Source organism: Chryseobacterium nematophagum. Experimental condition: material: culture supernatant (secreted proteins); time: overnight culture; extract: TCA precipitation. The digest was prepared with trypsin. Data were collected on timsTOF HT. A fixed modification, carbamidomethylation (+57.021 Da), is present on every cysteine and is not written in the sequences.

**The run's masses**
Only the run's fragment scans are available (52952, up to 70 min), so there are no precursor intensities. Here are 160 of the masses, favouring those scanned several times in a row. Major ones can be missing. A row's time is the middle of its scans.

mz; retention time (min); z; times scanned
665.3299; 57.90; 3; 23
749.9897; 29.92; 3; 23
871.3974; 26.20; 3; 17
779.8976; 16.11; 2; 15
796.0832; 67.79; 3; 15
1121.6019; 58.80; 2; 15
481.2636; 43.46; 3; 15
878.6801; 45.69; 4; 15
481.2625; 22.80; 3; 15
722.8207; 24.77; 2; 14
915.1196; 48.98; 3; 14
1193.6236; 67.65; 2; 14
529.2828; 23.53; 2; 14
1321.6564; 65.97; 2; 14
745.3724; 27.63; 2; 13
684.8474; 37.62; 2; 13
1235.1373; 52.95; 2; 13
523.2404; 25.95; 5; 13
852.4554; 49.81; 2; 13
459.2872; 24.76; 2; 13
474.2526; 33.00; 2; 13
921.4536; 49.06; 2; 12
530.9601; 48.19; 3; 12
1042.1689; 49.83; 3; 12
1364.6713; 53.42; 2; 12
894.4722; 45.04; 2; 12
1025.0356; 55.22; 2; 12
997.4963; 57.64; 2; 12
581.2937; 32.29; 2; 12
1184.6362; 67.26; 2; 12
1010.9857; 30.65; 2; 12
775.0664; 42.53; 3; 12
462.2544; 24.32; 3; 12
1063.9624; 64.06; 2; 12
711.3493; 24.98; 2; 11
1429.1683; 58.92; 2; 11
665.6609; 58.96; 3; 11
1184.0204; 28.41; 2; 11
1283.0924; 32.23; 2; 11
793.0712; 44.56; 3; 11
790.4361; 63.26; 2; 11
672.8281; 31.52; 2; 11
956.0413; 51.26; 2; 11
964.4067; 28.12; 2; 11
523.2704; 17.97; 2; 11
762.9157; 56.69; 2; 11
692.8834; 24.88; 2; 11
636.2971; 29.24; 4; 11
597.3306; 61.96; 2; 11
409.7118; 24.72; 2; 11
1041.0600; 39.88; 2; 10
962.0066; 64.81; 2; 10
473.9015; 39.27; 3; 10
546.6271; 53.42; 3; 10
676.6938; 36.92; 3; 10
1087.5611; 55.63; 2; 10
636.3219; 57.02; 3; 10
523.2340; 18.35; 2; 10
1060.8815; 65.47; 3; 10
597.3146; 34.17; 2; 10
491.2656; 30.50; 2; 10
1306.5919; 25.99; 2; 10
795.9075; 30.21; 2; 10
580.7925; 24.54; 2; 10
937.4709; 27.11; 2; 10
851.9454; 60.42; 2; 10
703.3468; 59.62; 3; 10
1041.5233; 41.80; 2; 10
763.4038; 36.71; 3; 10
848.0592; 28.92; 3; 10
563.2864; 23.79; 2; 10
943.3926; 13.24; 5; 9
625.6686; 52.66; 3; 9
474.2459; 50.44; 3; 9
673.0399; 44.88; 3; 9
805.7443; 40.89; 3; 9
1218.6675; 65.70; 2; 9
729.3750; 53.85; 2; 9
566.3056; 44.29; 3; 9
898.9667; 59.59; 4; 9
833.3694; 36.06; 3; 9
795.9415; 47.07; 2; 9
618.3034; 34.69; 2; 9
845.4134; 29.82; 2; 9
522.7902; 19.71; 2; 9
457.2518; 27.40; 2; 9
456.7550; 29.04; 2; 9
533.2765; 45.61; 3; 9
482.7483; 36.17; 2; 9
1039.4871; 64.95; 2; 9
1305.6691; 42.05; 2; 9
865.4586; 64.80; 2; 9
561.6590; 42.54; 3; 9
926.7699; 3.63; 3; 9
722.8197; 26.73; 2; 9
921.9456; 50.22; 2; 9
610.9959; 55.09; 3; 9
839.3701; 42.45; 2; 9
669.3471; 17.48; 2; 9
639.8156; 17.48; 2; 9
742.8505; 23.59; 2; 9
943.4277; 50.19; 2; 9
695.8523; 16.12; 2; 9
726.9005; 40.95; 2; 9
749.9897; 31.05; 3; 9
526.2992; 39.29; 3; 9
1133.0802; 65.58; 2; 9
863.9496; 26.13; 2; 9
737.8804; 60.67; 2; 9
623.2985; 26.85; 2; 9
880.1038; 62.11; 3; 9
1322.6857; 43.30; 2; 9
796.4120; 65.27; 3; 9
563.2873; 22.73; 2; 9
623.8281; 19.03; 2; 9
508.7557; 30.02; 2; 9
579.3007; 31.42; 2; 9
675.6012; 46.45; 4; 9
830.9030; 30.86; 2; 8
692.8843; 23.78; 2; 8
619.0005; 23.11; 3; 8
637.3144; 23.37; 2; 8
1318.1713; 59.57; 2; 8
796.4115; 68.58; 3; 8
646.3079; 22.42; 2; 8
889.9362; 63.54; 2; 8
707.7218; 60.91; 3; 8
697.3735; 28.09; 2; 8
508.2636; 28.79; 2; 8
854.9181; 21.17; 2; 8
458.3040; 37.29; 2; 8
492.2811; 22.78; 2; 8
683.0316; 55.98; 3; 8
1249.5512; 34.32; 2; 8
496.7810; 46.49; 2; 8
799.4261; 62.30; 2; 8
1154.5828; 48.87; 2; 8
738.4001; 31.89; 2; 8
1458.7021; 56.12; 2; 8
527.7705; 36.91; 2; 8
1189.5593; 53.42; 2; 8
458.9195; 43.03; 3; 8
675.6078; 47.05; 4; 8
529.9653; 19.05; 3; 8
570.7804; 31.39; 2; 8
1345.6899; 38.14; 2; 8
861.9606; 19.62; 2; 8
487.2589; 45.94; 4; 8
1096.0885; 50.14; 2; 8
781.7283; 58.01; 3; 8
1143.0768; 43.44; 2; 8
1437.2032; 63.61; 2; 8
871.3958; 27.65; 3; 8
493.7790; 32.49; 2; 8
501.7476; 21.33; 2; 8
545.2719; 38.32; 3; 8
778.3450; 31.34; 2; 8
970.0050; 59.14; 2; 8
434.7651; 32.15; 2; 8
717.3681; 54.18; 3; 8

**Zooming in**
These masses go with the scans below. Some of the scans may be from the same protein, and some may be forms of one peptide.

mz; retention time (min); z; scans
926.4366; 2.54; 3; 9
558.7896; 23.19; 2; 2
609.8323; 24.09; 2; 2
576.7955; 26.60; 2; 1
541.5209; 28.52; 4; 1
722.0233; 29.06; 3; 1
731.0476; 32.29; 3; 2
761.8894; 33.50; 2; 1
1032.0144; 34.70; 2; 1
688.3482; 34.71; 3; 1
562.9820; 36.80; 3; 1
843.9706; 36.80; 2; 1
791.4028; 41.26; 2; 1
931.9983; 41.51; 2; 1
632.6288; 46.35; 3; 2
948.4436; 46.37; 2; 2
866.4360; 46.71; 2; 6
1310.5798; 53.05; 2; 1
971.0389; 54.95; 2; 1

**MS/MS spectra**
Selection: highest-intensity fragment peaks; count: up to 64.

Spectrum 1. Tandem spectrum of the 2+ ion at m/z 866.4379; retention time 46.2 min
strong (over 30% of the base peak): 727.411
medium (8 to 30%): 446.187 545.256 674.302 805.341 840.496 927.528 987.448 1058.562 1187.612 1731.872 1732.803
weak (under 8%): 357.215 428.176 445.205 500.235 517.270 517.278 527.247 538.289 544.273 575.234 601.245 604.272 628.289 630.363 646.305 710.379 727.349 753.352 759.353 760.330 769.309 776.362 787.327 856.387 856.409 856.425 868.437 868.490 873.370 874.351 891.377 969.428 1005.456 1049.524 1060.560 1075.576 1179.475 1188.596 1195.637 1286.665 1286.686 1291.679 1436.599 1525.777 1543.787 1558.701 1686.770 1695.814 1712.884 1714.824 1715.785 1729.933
Suggested sequence: unassigned
Several fragments fit a peptide of similar m/z: TSQQVEMSIPINDLR (2+), giving b4 445.205, y4 517.270, b5 544.273, y6 727.411, y7 840.496, y8 927.528, y9 1058.562, y10 1187.612, y11 1286.686

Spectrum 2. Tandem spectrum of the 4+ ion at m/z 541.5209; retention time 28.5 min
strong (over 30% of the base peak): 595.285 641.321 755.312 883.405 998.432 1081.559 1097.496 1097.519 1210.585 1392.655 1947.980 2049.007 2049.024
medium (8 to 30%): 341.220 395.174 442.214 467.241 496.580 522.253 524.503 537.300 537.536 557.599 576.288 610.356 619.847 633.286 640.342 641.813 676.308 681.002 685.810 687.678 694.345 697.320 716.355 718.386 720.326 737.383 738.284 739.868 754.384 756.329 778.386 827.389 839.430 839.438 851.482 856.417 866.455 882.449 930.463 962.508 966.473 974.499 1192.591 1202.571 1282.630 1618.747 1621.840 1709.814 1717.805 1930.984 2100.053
Suggested sequence: NTGRPLDQALVDKCEYQR, 99%
Protein: Periplasmic beta-glucosidase (bglX, A0A3M7L6Z4)
Annotation:
| m/z | ion |
|---|---|
| 595.285 | y4 |
| 755.312 | y5 |
| 883.405 | y6 |
| 442.214 | y6^2 |
| 998.432 | y7 |
| 1097.496 | y8 |
| 1210.585 | y9 |
| 641.321 | y10^2 |
| 1947.980 | y16 |
| 974.499 | y16^2 |
| 2049.024 | y17 |
| 754.384 | b7 |
| 882.449 | b8 |
| 738.284 | y5-NH3 |
| 1192.591 | y9-H2O |
| 1392.655 | y11-NH3 |
| 1717.805 | y14-NH3 |

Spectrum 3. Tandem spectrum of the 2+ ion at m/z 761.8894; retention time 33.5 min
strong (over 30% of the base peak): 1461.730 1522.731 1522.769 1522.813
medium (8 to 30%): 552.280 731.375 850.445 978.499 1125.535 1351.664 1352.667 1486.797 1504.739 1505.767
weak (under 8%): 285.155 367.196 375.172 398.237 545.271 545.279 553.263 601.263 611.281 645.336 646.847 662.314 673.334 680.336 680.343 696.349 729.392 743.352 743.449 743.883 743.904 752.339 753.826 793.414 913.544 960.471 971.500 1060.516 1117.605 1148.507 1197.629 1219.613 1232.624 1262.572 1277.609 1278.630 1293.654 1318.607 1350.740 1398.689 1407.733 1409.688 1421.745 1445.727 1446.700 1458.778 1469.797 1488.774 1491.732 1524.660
Suggested sequence: AVNLM[+15.9949]QGLQANYGK, 99%
Protein: Periplasmic beta-glucosidase (bglX, A0A3M7L6Z4)
Annotation:
| m/z | ion |
|---|---|
| 367.196 | y3 |
| 552.280 | y5 |
| 680.336 | y6 |
| 793.414 | y7 |
| 850.445 | y8 |
| 978.499 | y9 |
| 1125.535 | y10 |
| 1352.667 | y12 |
| 285.155 | b3 |
| 398.237 | b4 |
| 545.279 | b5 |
| 673.334 | b6 |
| 971.500 | b9 |
| 645.336 | a6 |
| 1522.769 | p |

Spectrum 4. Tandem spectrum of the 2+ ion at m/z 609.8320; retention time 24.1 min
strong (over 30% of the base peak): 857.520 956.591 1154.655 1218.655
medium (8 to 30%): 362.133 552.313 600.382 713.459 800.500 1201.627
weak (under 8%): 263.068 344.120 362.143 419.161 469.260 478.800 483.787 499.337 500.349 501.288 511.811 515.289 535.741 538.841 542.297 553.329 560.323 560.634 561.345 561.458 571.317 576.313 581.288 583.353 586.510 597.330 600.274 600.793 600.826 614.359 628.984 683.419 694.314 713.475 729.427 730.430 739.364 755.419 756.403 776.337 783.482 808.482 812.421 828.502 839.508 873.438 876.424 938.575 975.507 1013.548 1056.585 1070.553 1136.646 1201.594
Suggested sequence: DM[+15.9949]VGSITRPVK, 99%
Protein: Periplasmic beta-glucosidase (bglX, A0A3M7L6Z4)
Annotation:
| m/z | ion |
|---|---|
| 499.337 | y4 |
| 600.382 | y5 |
| 713.459 | y6 |
| 800.500 | y7 |
| 857.520 | y8 |
| 956.591 | y9 |
| 478.800 | y9^2 |
| 552.313 | y10^2 |
| 263.068 | b2 |
| 362.133 | b3 |
| 419.161 | b4 |
| 876.424 | b8 |
| 583.353 | y5-NH3 |
| 783.482 | y7-NH3 |
| 839.508 | y8-H2O |
| 938.575 | y9-H2O |
| 812.421 | b8-CH4SO |
| 600.826 | p-H2O^2 |
| 1218.655 | p |

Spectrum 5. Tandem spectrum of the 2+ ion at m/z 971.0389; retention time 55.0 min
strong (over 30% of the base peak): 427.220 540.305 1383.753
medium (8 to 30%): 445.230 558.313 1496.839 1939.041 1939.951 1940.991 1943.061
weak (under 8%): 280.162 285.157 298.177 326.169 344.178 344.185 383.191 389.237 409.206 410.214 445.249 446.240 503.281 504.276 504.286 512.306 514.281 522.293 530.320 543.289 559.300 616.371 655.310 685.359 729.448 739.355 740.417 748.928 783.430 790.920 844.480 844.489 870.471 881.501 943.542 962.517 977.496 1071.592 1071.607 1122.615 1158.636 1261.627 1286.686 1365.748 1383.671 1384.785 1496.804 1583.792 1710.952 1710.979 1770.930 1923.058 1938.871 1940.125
Suggested sequence: TEITIPQSQVDLLNELK, 99%
Protein: Periplasmic beta-glucosidase (bglX, A0A3M7L6Z4)
Annotation:
| m/z | ion |
|---|---|
| 389.237 | y3 |
| 503.281 | y4 |
| 616.371 | y5 |
| 729.448 | y6 |
| 844.480 | y7 |
| 943.542 | y8 |
| 1071.607 | y9 |
| 1158.636 | y10 |
| 1286.686 | y11 |
| 1383.753 | y12 |
| 1496.839 | y13 |
| 748.928 | y13^2 |
| 1710.952 | y15 |
| 344.185 | b3 |
| 445.230 | b4 |
| 558.313 | b5 |
| 783.430 | b7 |
| 870.471 | b8 |
| 1365.748 | y12-H2O |
| 740.417 | y13-NH3^2 |
| 790.920 | y14-NH3^2 |
| 326.169 | b3-H2O |
| 427.220 | b4-H2O |
| 540.305 | b5-H2O |
| 530.320 | a5 |
| 962.517 | p-NH3^2 |
| 655.310 | internal-PQSQVD |

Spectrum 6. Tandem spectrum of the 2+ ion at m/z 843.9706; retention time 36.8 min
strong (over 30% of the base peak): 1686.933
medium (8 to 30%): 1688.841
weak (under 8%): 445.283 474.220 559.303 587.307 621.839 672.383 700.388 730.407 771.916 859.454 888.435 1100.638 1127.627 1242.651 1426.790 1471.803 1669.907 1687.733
Suggested sequence: SKEELLKEAVDIANK, 90%
Protein: Periplasmic beta-glucosidase (bglX, A0A3M7L6Z4)
Annotation:
| m/z | ion |
|---|---|
| 445.283 | y4 |
| 730.407 | y7 |
| 859.454 | y8 |
| 1100.638 | y10 |
| 1471.803 | y13 |
| 474.220 | b4 |
| 587.307 | b5 |
| 700.388 | b6 |
| 1127.627 | b10 |
| 1242.651 | b11 |
| 621.839 | b11^2 |
| 1426.790 | b13 |
| 1686.933 | p |

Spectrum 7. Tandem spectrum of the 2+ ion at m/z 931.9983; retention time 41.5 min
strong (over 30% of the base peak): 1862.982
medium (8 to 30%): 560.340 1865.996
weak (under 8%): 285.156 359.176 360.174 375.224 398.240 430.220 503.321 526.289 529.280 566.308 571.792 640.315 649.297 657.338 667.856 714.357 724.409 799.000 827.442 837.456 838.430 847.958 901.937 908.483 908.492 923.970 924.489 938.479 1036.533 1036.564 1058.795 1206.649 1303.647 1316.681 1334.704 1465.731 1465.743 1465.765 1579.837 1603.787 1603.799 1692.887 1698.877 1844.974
Compared with scan 3, this peptide measures about 340.22 Da heavier. Recurring here: scan 3's b3 and b4. Moved by the same mass: scan 3's y10 to 1465.743 (y13 here), y12 to 1692.887 (y15 here).
Suggested sequence: AVNLMQGLQANYGKDIK, 99%
Protein: Periplasmic beta-glucosidase (bglX, A0A3M7L6Z4)
Annotation:
| m/z | ion |
|---|---|
| 375.224 | y3 |
| 503.321 | y4 |
| 560.340 | y5 |
| 908.483 | y8 |
| 1036.533 | y9 |
| 1206.649 | y11 |
| 1334.704 | y12 |
| 667.856 | y12^2 |
| 1465.743 | y13 |
| 1692.887 | y15 |
| 285.156 | b3 |
| 398.240 | b4 |
| 529.280 | b5 |
| 657.338 | b6 |
| 714.357 | b7 |
| 827.442 | b8 |
| 1303.647 | b12 |
| 1603.787 | b15 |
| 566.308 | y10-H2O^2 |
| 838.430 | y15-NH3^2 |
| 640.315 | b6-NH3 |
| 938.479 | b9-NH3 |
| 1698.877 | b16-H2O |
| 1862.982 | p |
| 359.176 | internal-NLM |

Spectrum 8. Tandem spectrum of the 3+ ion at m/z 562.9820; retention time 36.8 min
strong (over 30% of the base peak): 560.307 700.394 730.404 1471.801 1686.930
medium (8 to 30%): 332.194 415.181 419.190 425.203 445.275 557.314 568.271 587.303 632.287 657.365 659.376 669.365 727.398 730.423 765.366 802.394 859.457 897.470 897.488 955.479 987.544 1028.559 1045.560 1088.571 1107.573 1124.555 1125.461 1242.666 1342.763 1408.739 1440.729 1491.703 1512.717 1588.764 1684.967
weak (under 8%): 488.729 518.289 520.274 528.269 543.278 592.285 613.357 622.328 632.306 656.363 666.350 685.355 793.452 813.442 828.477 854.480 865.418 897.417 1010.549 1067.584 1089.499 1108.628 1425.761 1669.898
Same neutral mass as scan 6, at another charge and at about the same time. Recurring here: scan 6's b5, b6, b11, y4, y7, y8 and y13.
Suggested sequence: SKEELLKEAVDIANK, 99%
Protein: Periplasmic beta-glucosidase (bglX, A0A3M7L6Z4)
Annotation:
| m/z | ion |
|---|---|
| 332.194 | y3 |
| 445.275 | y4 |
| 560.307 | y5 |
| 659.376 | y6 |
| 730.404 | y7 |
| 859.457 | y8 |
| 987.544 | y9 |
| 1342.763 | y12 |
| 1471.801 | y13 |
| 587.303 | b5 |
| 700.394 | b6 |
| 828.477 | b7 |
| 1028.559 | b9 |
| 1242.666 | b11 |
| 543.278 | y5-NH3 |
| 727.398 | y13-H2O^2 |
| 1010.549 | b9-H2O |
| 669.365 | b12-H2O^2 |
| 557.314 | p-NH3^3 |
| 1686.930 | p |
| 415.181 | internal-EAVD |

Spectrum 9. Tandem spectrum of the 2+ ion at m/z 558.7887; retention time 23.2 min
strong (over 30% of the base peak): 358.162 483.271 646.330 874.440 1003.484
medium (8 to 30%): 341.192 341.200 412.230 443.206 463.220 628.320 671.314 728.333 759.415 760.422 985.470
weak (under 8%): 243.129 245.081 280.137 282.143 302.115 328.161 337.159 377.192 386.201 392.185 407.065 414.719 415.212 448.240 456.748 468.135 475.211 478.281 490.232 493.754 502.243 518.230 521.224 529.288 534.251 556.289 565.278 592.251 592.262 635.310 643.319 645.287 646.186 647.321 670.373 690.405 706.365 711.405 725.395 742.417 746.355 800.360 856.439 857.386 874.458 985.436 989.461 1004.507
Suggested sequence: LEDIYAAHGK, 99%
Protein: Periplasmic beta-glucosidase (bglX, A0A3M7L6Z4)
Annotation:
| m/z | ion |
|---|---|
| 341.192 | y3 |
| 412.230 | y4 |
| 483.271 | y5 |
| 646.330 | y6 |
| 759.415 | y7 |
| 874.440 | y8 |
| 1003.484 | y9 |
| 502.243 | y9^2 |
| 358.162 | b3 |
| 985.470 | y9-H2O |
| 337.159 | internal-AAHG |
| 443.206 | internal-YAAH |
| 463.220 | internal-DIYA |
| 521.224 | internal-EDIY |

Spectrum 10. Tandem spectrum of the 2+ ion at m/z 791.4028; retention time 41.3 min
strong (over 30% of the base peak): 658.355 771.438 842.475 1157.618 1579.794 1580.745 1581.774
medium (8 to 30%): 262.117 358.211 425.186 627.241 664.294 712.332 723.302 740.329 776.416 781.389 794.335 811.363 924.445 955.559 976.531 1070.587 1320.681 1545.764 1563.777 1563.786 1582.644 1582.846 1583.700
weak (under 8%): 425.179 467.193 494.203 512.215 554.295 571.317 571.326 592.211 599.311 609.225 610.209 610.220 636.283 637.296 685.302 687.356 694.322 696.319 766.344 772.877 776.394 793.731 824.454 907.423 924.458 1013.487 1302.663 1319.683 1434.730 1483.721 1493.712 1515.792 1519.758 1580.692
Suggested sequence: FNYSDIAISNVNPK, 99%
Protein: Periplasmic beta-glucosidase (bglX, A0A3M7L6Z4)
Annotation:
| m/z | ion |
|---|---|
| 358.211 | y3 |
| 571.317 | y5 |
| 658.355 | y6 |
| 771.438 | y7 |
| 842.475 | y8 |
| 955.559 | y9 |
| 1070.587 | y10 |
| 1157.618 | y11 |
| 1320.681 | y12 |
| 1434.730 | y13 |
| 262.117 | b2 |
| 425.179 | b3 |
| 512.215 | b4 |
| 627.241 | b5 |
| 740.329 | b6 |
| 811.363 | b7 |
| 924.445 | b8 |
| 554.295 | y5-NH3 |
| 1302.663 | y12-H2O |
| 494.203 | b4-H2O |
| 610.209 | b5-NH3 |
| 723.302 | b6-NH3 |
| 794.335 | b7-NH3 |
| 907.423 | b8-NH3 |
| 712.332 | a6 |

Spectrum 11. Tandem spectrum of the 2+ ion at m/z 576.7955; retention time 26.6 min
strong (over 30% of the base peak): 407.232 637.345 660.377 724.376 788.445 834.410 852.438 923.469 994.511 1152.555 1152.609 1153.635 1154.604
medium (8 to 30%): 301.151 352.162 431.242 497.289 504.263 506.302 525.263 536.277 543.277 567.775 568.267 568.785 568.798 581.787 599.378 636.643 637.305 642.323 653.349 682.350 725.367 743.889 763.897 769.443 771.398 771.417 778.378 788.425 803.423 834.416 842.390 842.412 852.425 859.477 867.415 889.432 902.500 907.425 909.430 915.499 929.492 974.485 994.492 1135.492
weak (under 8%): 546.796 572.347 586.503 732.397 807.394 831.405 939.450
Suggested sequence: SAAAQSMVLM[+15.9949]K, 99%
Protein: Periplasmic beta-glucosidase (bglX, A0A3M7L6Z4)
Annotation:
| m/z | ion |
|---|---|
| 407.232 | y3 |
| 506.302 | y4 |
| 637.345 | y5 |
| 724.376 | y6 |
| 852.438 | y7 |
| 923.469 | y8 |
| 994.511 | y9 |
| 301.151 | b4 |
| 660.377 | y6-CH4SO |
| 834.416 | y7-H2O |
| 859.477 | y8-CH4SO |
| 842.412 | b9-NH3 |

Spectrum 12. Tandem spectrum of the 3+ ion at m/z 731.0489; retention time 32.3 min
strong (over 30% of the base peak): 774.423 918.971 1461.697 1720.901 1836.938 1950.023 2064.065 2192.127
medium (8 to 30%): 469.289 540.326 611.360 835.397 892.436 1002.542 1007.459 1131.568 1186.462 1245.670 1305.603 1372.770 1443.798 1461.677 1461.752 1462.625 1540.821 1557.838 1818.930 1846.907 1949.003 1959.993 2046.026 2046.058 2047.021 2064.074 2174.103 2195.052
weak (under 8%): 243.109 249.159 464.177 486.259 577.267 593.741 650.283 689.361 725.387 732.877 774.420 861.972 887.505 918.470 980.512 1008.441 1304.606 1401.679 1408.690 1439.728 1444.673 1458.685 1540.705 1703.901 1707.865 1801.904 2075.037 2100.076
Compared with scan 9, the neutral mass is about 1074.56 Da heavier. Shifted by that mass: that scan's y5 to 1557.838 (y14 here), y6 to 1720.901 (y15 here), y8 to 1949.003 (y17 here).
Suggested sequence: GANIDYNAKLEDIYAAHGKK, 99%
Protein: Periplasmic beta-glucosidase (bglX, A0A3M7L6Z4)
Annotation:
| m/z | ion |
|---|---|
| 469.289 | y4 |
| 540.326 | y5 |
| 611.360 | y6 |
| 774.423 | y7 |
| 887.505 | y8 |
| 1002.542 | y9 |
| 1131.568 | y10 |
| 1372.770 | y12 |
| 1443.798 | y13 |
| 1557.838 | y14 |
| 1720.901 | y15 |
| 918.470 | y16^2 |
| 1949.003 | y17 |
| 243.109 | b3 |
| 1304.606 | b12 |
| 1540.821 | y14-NH3 |
| 1703.901 | y15-NH3 |
| 1818.930 | y16-NH3 |
| 2046.026 | y18-NH3 |
| 464.177 | internal-DYNA |
| 486.259 | internal-KLED |
| 1305.603 | b12 13C |
| 2047.021 | y18-NH3 13C |

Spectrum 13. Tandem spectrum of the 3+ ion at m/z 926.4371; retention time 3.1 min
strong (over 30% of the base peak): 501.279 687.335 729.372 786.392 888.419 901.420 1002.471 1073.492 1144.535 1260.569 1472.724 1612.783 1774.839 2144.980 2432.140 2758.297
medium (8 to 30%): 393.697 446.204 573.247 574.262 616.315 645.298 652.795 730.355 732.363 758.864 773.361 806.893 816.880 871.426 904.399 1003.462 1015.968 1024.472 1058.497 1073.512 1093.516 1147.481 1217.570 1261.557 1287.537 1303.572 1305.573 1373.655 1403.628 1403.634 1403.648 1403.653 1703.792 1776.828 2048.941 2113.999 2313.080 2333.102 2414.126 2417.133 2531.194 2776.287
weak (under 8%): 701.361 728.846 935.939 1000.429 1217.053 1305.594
Suggested sequence: no reliable match
Several fragments fit a peptide of similar m/z: NMVTGAAQMDGAILVCAATDGPMPQTR (3+), giving b4 446.204, y4 501.279, b6 574.262, b7 645.298, y6 729.372, b8 773.361, y7 786.392, y8 901.420, b9 904.399, y9 1002.471, y10 1073.512, y11 1144.535, b12 1147.481, b13 1260.569, b14 1373.655, y13 1403.634, b15 1472.724, b17 1703.792, b18 1774.839, b22 2144.980, y24 2432.140, y25 2531.194

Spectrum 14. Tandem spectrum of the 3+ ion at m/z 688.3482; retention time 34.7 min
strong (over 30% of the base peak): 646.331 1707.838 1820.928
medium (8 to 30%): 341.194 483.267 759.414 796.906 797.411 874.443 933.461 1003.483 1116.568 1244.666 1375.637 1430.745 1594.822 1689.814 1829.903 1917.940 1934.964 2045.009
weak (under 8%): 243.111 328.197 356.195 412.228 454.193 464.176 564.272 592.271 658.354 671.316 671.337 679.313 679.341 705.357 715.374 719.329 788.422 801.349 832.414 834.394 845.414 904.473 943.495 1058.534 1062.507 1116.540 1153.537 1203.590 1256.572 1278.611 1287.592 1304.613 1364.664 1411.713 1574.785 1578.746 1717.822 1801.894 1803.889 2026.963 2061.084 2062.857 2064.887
Relative to scan 12, this peptide measures about 128.10 Da lighter. The peaks in common include scan 12's b3 and b12. Moved by the same mass: that scan's y4 to 341.194 (y3 here), y5 to 412.228 (y4 here), y6 to 483.267 (y5 here), y7 to 646.331 (y6 here), y8 to 759.414 (y7 here).
Suggested sequence: GANIDYNAKLEDIYAAHGK, 99%
Protein: Periplasmic beta-glucosidase (bglX, A0A3M7L6Z4)
Annotation:
| m/z | ion |
|---|---|
| 341.194 | y3 |
| 412.228 | y4 |
| 483.267 | y5 |
| 646.331 | y6 |
| 759.414 | y7 |
| 874.443 | y8 |
| 1003.483 | y9 |
| 1116.568 | y10 |
| 1244.666 | y11 |
| 658.354 | y12^2 |
| 715.374 | y13^2 |
| 796.906 | y14^2 |
| 1707.838 | y15 |
| 1820.928 | y16 |
| 1934.964 | y17 |
| 243.111 | b3 |
| 356.195 | b4 |
| 1304.613 | b12 |
| 1574.785 | y14-H2O |
| 1689.814 | y15-H2O |
| 845.414 | y15-H2O^2 |
| 1803.889 | y16-NH3 |
| 1917.940 | y17-NH3 |
| 454.193 | b5-NH3 |
| 801.349 | b8-H2O |
| 1287.592 | b12-NH3 |
| 328.197 | a4 |
| 464.176 | internal-DYNA |
| 797.411 | y14^2 13C |

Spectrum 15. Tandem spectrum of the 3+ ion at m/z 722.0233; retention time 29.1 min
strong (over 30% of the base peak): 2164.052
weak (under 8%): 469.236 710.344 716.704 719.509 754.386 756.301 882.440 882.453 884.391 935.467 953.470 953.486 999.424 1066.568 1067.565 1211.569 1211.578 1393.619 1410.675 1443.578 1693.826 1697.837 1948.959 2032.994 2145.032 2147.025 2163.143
Compared with scan 2, the neutral mass is about 0.99 Da heavier. Shared peaks include that scan's b7 and b8. Shifted by that mass: that scan's y5 to 756.301, y6 to 884.391, y7 to 999.424, y9 to 1211.569, y16 to 1948.959.
Suggested sequence: NTGRPLDQALVDKCEYQ[+0.9840]R, 95%
Protein: Periplasmic beta-glucosidase (bglX, A0A3M7L6Z4)
Annotation:
| m/z | ion |
|---|---|
| 756.301 | y5 |
| 884.391 | y6 |
| 999.424 | y7 |
| 1211.569 | y9 |
| 1410.675 | y11 |
| 1948.959 | y16 |
| 754.386 | b7 |
| 882.440 | b8 |
| 953.486 | b9 |
| 1066.568 | b10 |
| 1697.837 | b15 |
| 2032.994 | y17-NH3 |
| 935.467 | b9-H2O |
| 2164.052 | p |
| 1067.565 | b10 13C |

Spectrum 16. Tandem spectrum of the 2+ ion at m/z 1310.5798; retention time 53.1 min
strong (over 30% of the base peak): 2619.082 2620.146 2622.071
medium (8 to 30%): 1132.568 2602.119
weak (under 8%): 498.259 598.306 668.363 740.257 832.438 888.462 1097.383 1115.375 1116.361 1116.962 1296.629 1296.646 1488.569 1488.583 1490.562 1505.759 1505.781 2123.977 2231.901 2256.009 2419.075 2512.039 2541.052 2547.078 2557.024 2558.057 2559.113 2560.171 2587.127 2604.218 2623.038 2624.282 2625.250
Suggested sequence: SNYMDECNTPLYPFGYGISYTK, 90%
Protein: Periplasmic beta-glucosidase (bglX, A0A3M7L6Z4)
Annotation:
| m/z | ion |
|---|---|
| 498.259 | y4 |
| 668.363 | y6 |
| 1132.568 | y10 |
| 1505.759 | y13 |
| 2256.009 | y19 |
| 2419.075 | y20 |
| 740.257 | b6 |
| 1115.375 | b9 |
| 1488.583 | b12 |
| 1097.383 | b9-H2O |
| 2620.146 | p |

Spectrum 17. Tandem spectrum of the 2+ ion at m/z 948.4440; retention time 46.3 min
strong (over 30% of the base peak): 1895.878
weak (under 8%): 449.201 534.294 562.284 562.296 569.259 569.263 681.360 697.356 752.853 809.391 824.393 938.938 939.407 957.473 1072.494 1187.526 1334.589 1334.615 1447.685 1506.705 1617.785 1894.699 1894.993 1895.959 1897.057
Suggested sequence: YDLGLFDDPYKYGDSK, 99%
Protein: Periplasmic beta-glucosidase (bglX, A0A3M7L6Z4)
Annotation:
| m/z | ion |
|---|---|
| 569.259 | y5 |
| 697.356 | y6 |
| 957.473 | y8 |
| 1072.494 | y9 |
| 1187.526 | y10 |
| 1334.589 | y11 |
| 1447.685 | y12 |
| 752.853 | y13^2 |
| 1617.785 | y14 |
| 809.391 | y14^2 |
| 449.201 | b4 |
| 562.284 | b5 |
| 824.393 | b7 |
| 939.407 | b8 |
| 534.294 | a5 |
| 1895.878 | p |

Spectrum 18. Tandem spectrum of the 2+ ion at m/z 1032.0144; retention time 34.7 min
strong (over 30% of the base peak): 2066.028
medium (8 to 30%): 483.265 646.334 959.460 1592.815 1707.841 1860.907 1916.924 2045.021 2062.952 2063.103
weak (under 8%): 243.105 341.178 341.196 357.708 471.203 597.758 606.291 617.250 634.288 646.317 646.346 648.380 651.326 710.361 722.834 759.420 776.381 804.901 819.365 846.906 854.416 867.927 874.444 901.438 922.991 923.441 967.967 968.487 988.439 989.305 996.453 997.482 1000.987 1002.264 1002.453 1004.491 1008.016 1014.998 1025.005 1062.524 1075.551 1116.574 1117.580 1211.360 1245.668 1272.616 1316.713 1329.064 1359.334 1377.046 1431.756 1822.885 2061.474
The same neutral mass as scan 14, at another charge and at about the same time. Shared peaks include scan 14's y3, y5, y6, y7, y8, y10 and y15.
Suggested sequence: GANIDYNAKLEDIYAAHGK, 99%
Protein: Periplasmic beta-glucosidase (bglX, A0A3M7L6Z4)
Annotation:
| m/z | ion |
|---|---|
| 341.196 | y3 |
| 483.265 | y5 |
| 646.334 | y6 |
| 759.420 | y7 |
| 874.444 | y8 |
| 1116.574 | y10 |
| 1592.815 | y14 |
| 1707.841 | y15 |
| 854.416 | y15^2 |
| 634.288 | b6 |
| 819.365 | b8 |
| 1916.924 | b18 |
| 617.250 | b6-NH3 |
| 606.291 | a6 |
| 1117.580 | y10 13C |

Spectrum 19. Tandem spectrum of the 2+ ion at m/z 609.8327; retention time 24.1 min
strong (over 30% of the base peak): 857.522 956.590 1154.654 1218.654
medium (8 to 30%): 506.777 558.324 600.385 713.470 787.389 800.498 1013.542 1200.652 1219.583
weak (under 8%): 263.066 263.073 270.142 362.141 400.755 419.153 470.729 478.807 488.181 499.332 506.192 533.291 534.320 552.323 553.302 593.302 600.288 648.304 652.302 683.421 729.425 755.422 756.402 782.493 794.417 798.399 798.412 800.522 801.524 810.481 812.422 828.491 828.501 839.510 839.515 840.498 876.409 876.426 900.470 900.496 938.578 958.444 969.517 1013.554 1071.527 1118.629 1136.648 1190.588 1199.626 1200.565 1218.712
The same precursor as scan 4 and at about the same time. Recurring here: scan 4's y4, y5, y6, y7, y8, y9, y9^2 and y10^2.
Suggested sequence: DM[+15.9949]VGSITRPVK, 99%
Protein: Periplasmic beta-glucosidase (bglX, A0A3M7L6Z4)
Annotation:
| m/z | ion |
|---|---|
| 499.332 | y4 |
| 600.385 | y5 |
| 713.470 | y6 |
| 800.498 | y7 |
| 400.755 | y7^2 |
| 857.522 | y8 |
| 956.590 | y9 |
| 478.807 | y9^2 |
| 552.323 | y10^2 |
| 263.073 | b2 |
| 362.141 | b3 |
| 506.192 | b5 |
| 876.426 | b8 |
| 782.493 | y7-H2O |
| 839.510 | y8-H2O |
| 840.498 | y8-NH3 |
| 938.578 | y9-H2O |
| 488.181 | b5-H2O |
| 1218.654 | p |

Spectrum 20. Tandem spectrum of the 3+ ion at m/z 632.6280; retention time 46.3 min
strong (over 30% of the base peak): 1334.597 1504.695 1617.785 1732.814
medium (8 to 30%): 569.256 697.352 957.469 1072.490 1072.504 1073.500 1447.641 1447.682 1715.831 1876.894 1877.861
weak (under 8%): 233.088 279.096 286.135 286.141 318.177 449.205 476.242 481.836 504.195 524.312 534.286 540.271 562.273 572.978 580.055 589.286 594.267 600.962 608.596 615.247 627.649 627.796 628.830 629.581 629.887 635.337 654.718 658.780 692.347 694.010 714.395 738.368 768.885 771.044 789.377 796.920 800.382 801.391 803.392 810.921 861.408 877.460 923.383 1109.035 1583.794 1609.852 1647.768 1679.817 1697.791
The same neutral mass as scan 17, in a different charge state and at about the same time. Shared peaks include that scan's b4, y5, y6, y8, y9, y11, y12 and y14.
Suggested sequence: YDLGLFDDPYKYGDSK, 99%
Protein: Periplasmic beta-glucosidase (bglX, A0A3M7L6Z4)
Annotation:
| m/z | ion |
|---|---|
| 569.256 | y5 |
| 697.352 | y6 |
| 957.469 | y8 |
| 1072.490 | y9 |
| 594.267 | y10^2 |
| 1334.597 | y11 |
| 1447.682 | y12 |
| 1504.695 | y13 |
| 1617.785 | y14 |
| 1732.814 | y15 |
| 279.096 | b2 |
| 449.205 | b4 |
| 800.382 | y14-H2O^2 |
| 286.141 | internal-DLG |

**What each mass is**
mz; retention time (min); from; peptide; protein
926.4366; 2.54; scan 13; not assigned; -
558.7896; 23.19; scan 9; LEDIYAAHGK; bglX
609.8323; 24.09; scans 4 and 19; DM[+15.9949]VGSITRPVK; bglX
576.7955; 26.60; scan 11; SAAAQSMVLM[+15.9949]K; bglX
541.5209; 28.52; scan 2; NTGRPLDQALVDKCEYQR; bglX
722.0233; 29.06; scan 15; NTGRPLDQALVDKCEYQ[+0.9840]R; bglX
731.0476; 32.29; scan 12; GANIDYNAKLEDIYAAHGKK; bglX
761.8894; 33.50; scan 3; AVNLM[+15.9949]QGLQANYGK; bglX
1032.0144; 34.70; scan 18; GANIDYNAKLEDIYAAHGK; bglX
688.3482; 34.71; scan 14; GANIDYNAKLEDIYAAHGK; bglX
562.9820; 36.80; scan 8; SKEELLKEAVDIANK; bglX
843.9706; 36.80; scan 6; SKEELLKEAVDIANK; bglX
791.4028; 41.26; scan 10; FNYSDIAISNVNPK; bglX
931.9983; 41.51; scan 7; AVNLMQGLQANYGKDIK; bglX
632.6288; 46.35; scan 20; YDLGLFDDPYKYGDSK; bglX
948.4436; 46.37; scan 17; YDLGLFDDPYKYGDSK; bglX
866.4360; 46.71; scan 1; not assigned; -
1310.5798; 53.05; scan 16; SNYMDECNTPLYPFGYGISYTK; bglX
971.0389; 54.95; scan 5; TEITIPQSQVDLLNELK; bglX

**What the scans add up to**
- Scans 2, 3, 4, 5, 6, 7, 8, 9, 10, 11, 12, 14, 15, 16, 17, 18, 19 and 20: 13 peptides of Periplasmic beta-glucosidase (bglX, A0A3M7L6Z4). These scans cover residues 361-376, 393-403, 443-459, 465-484, 491-505, 527-543, 618-635, 638-673 and 702-712 of its 775 residues.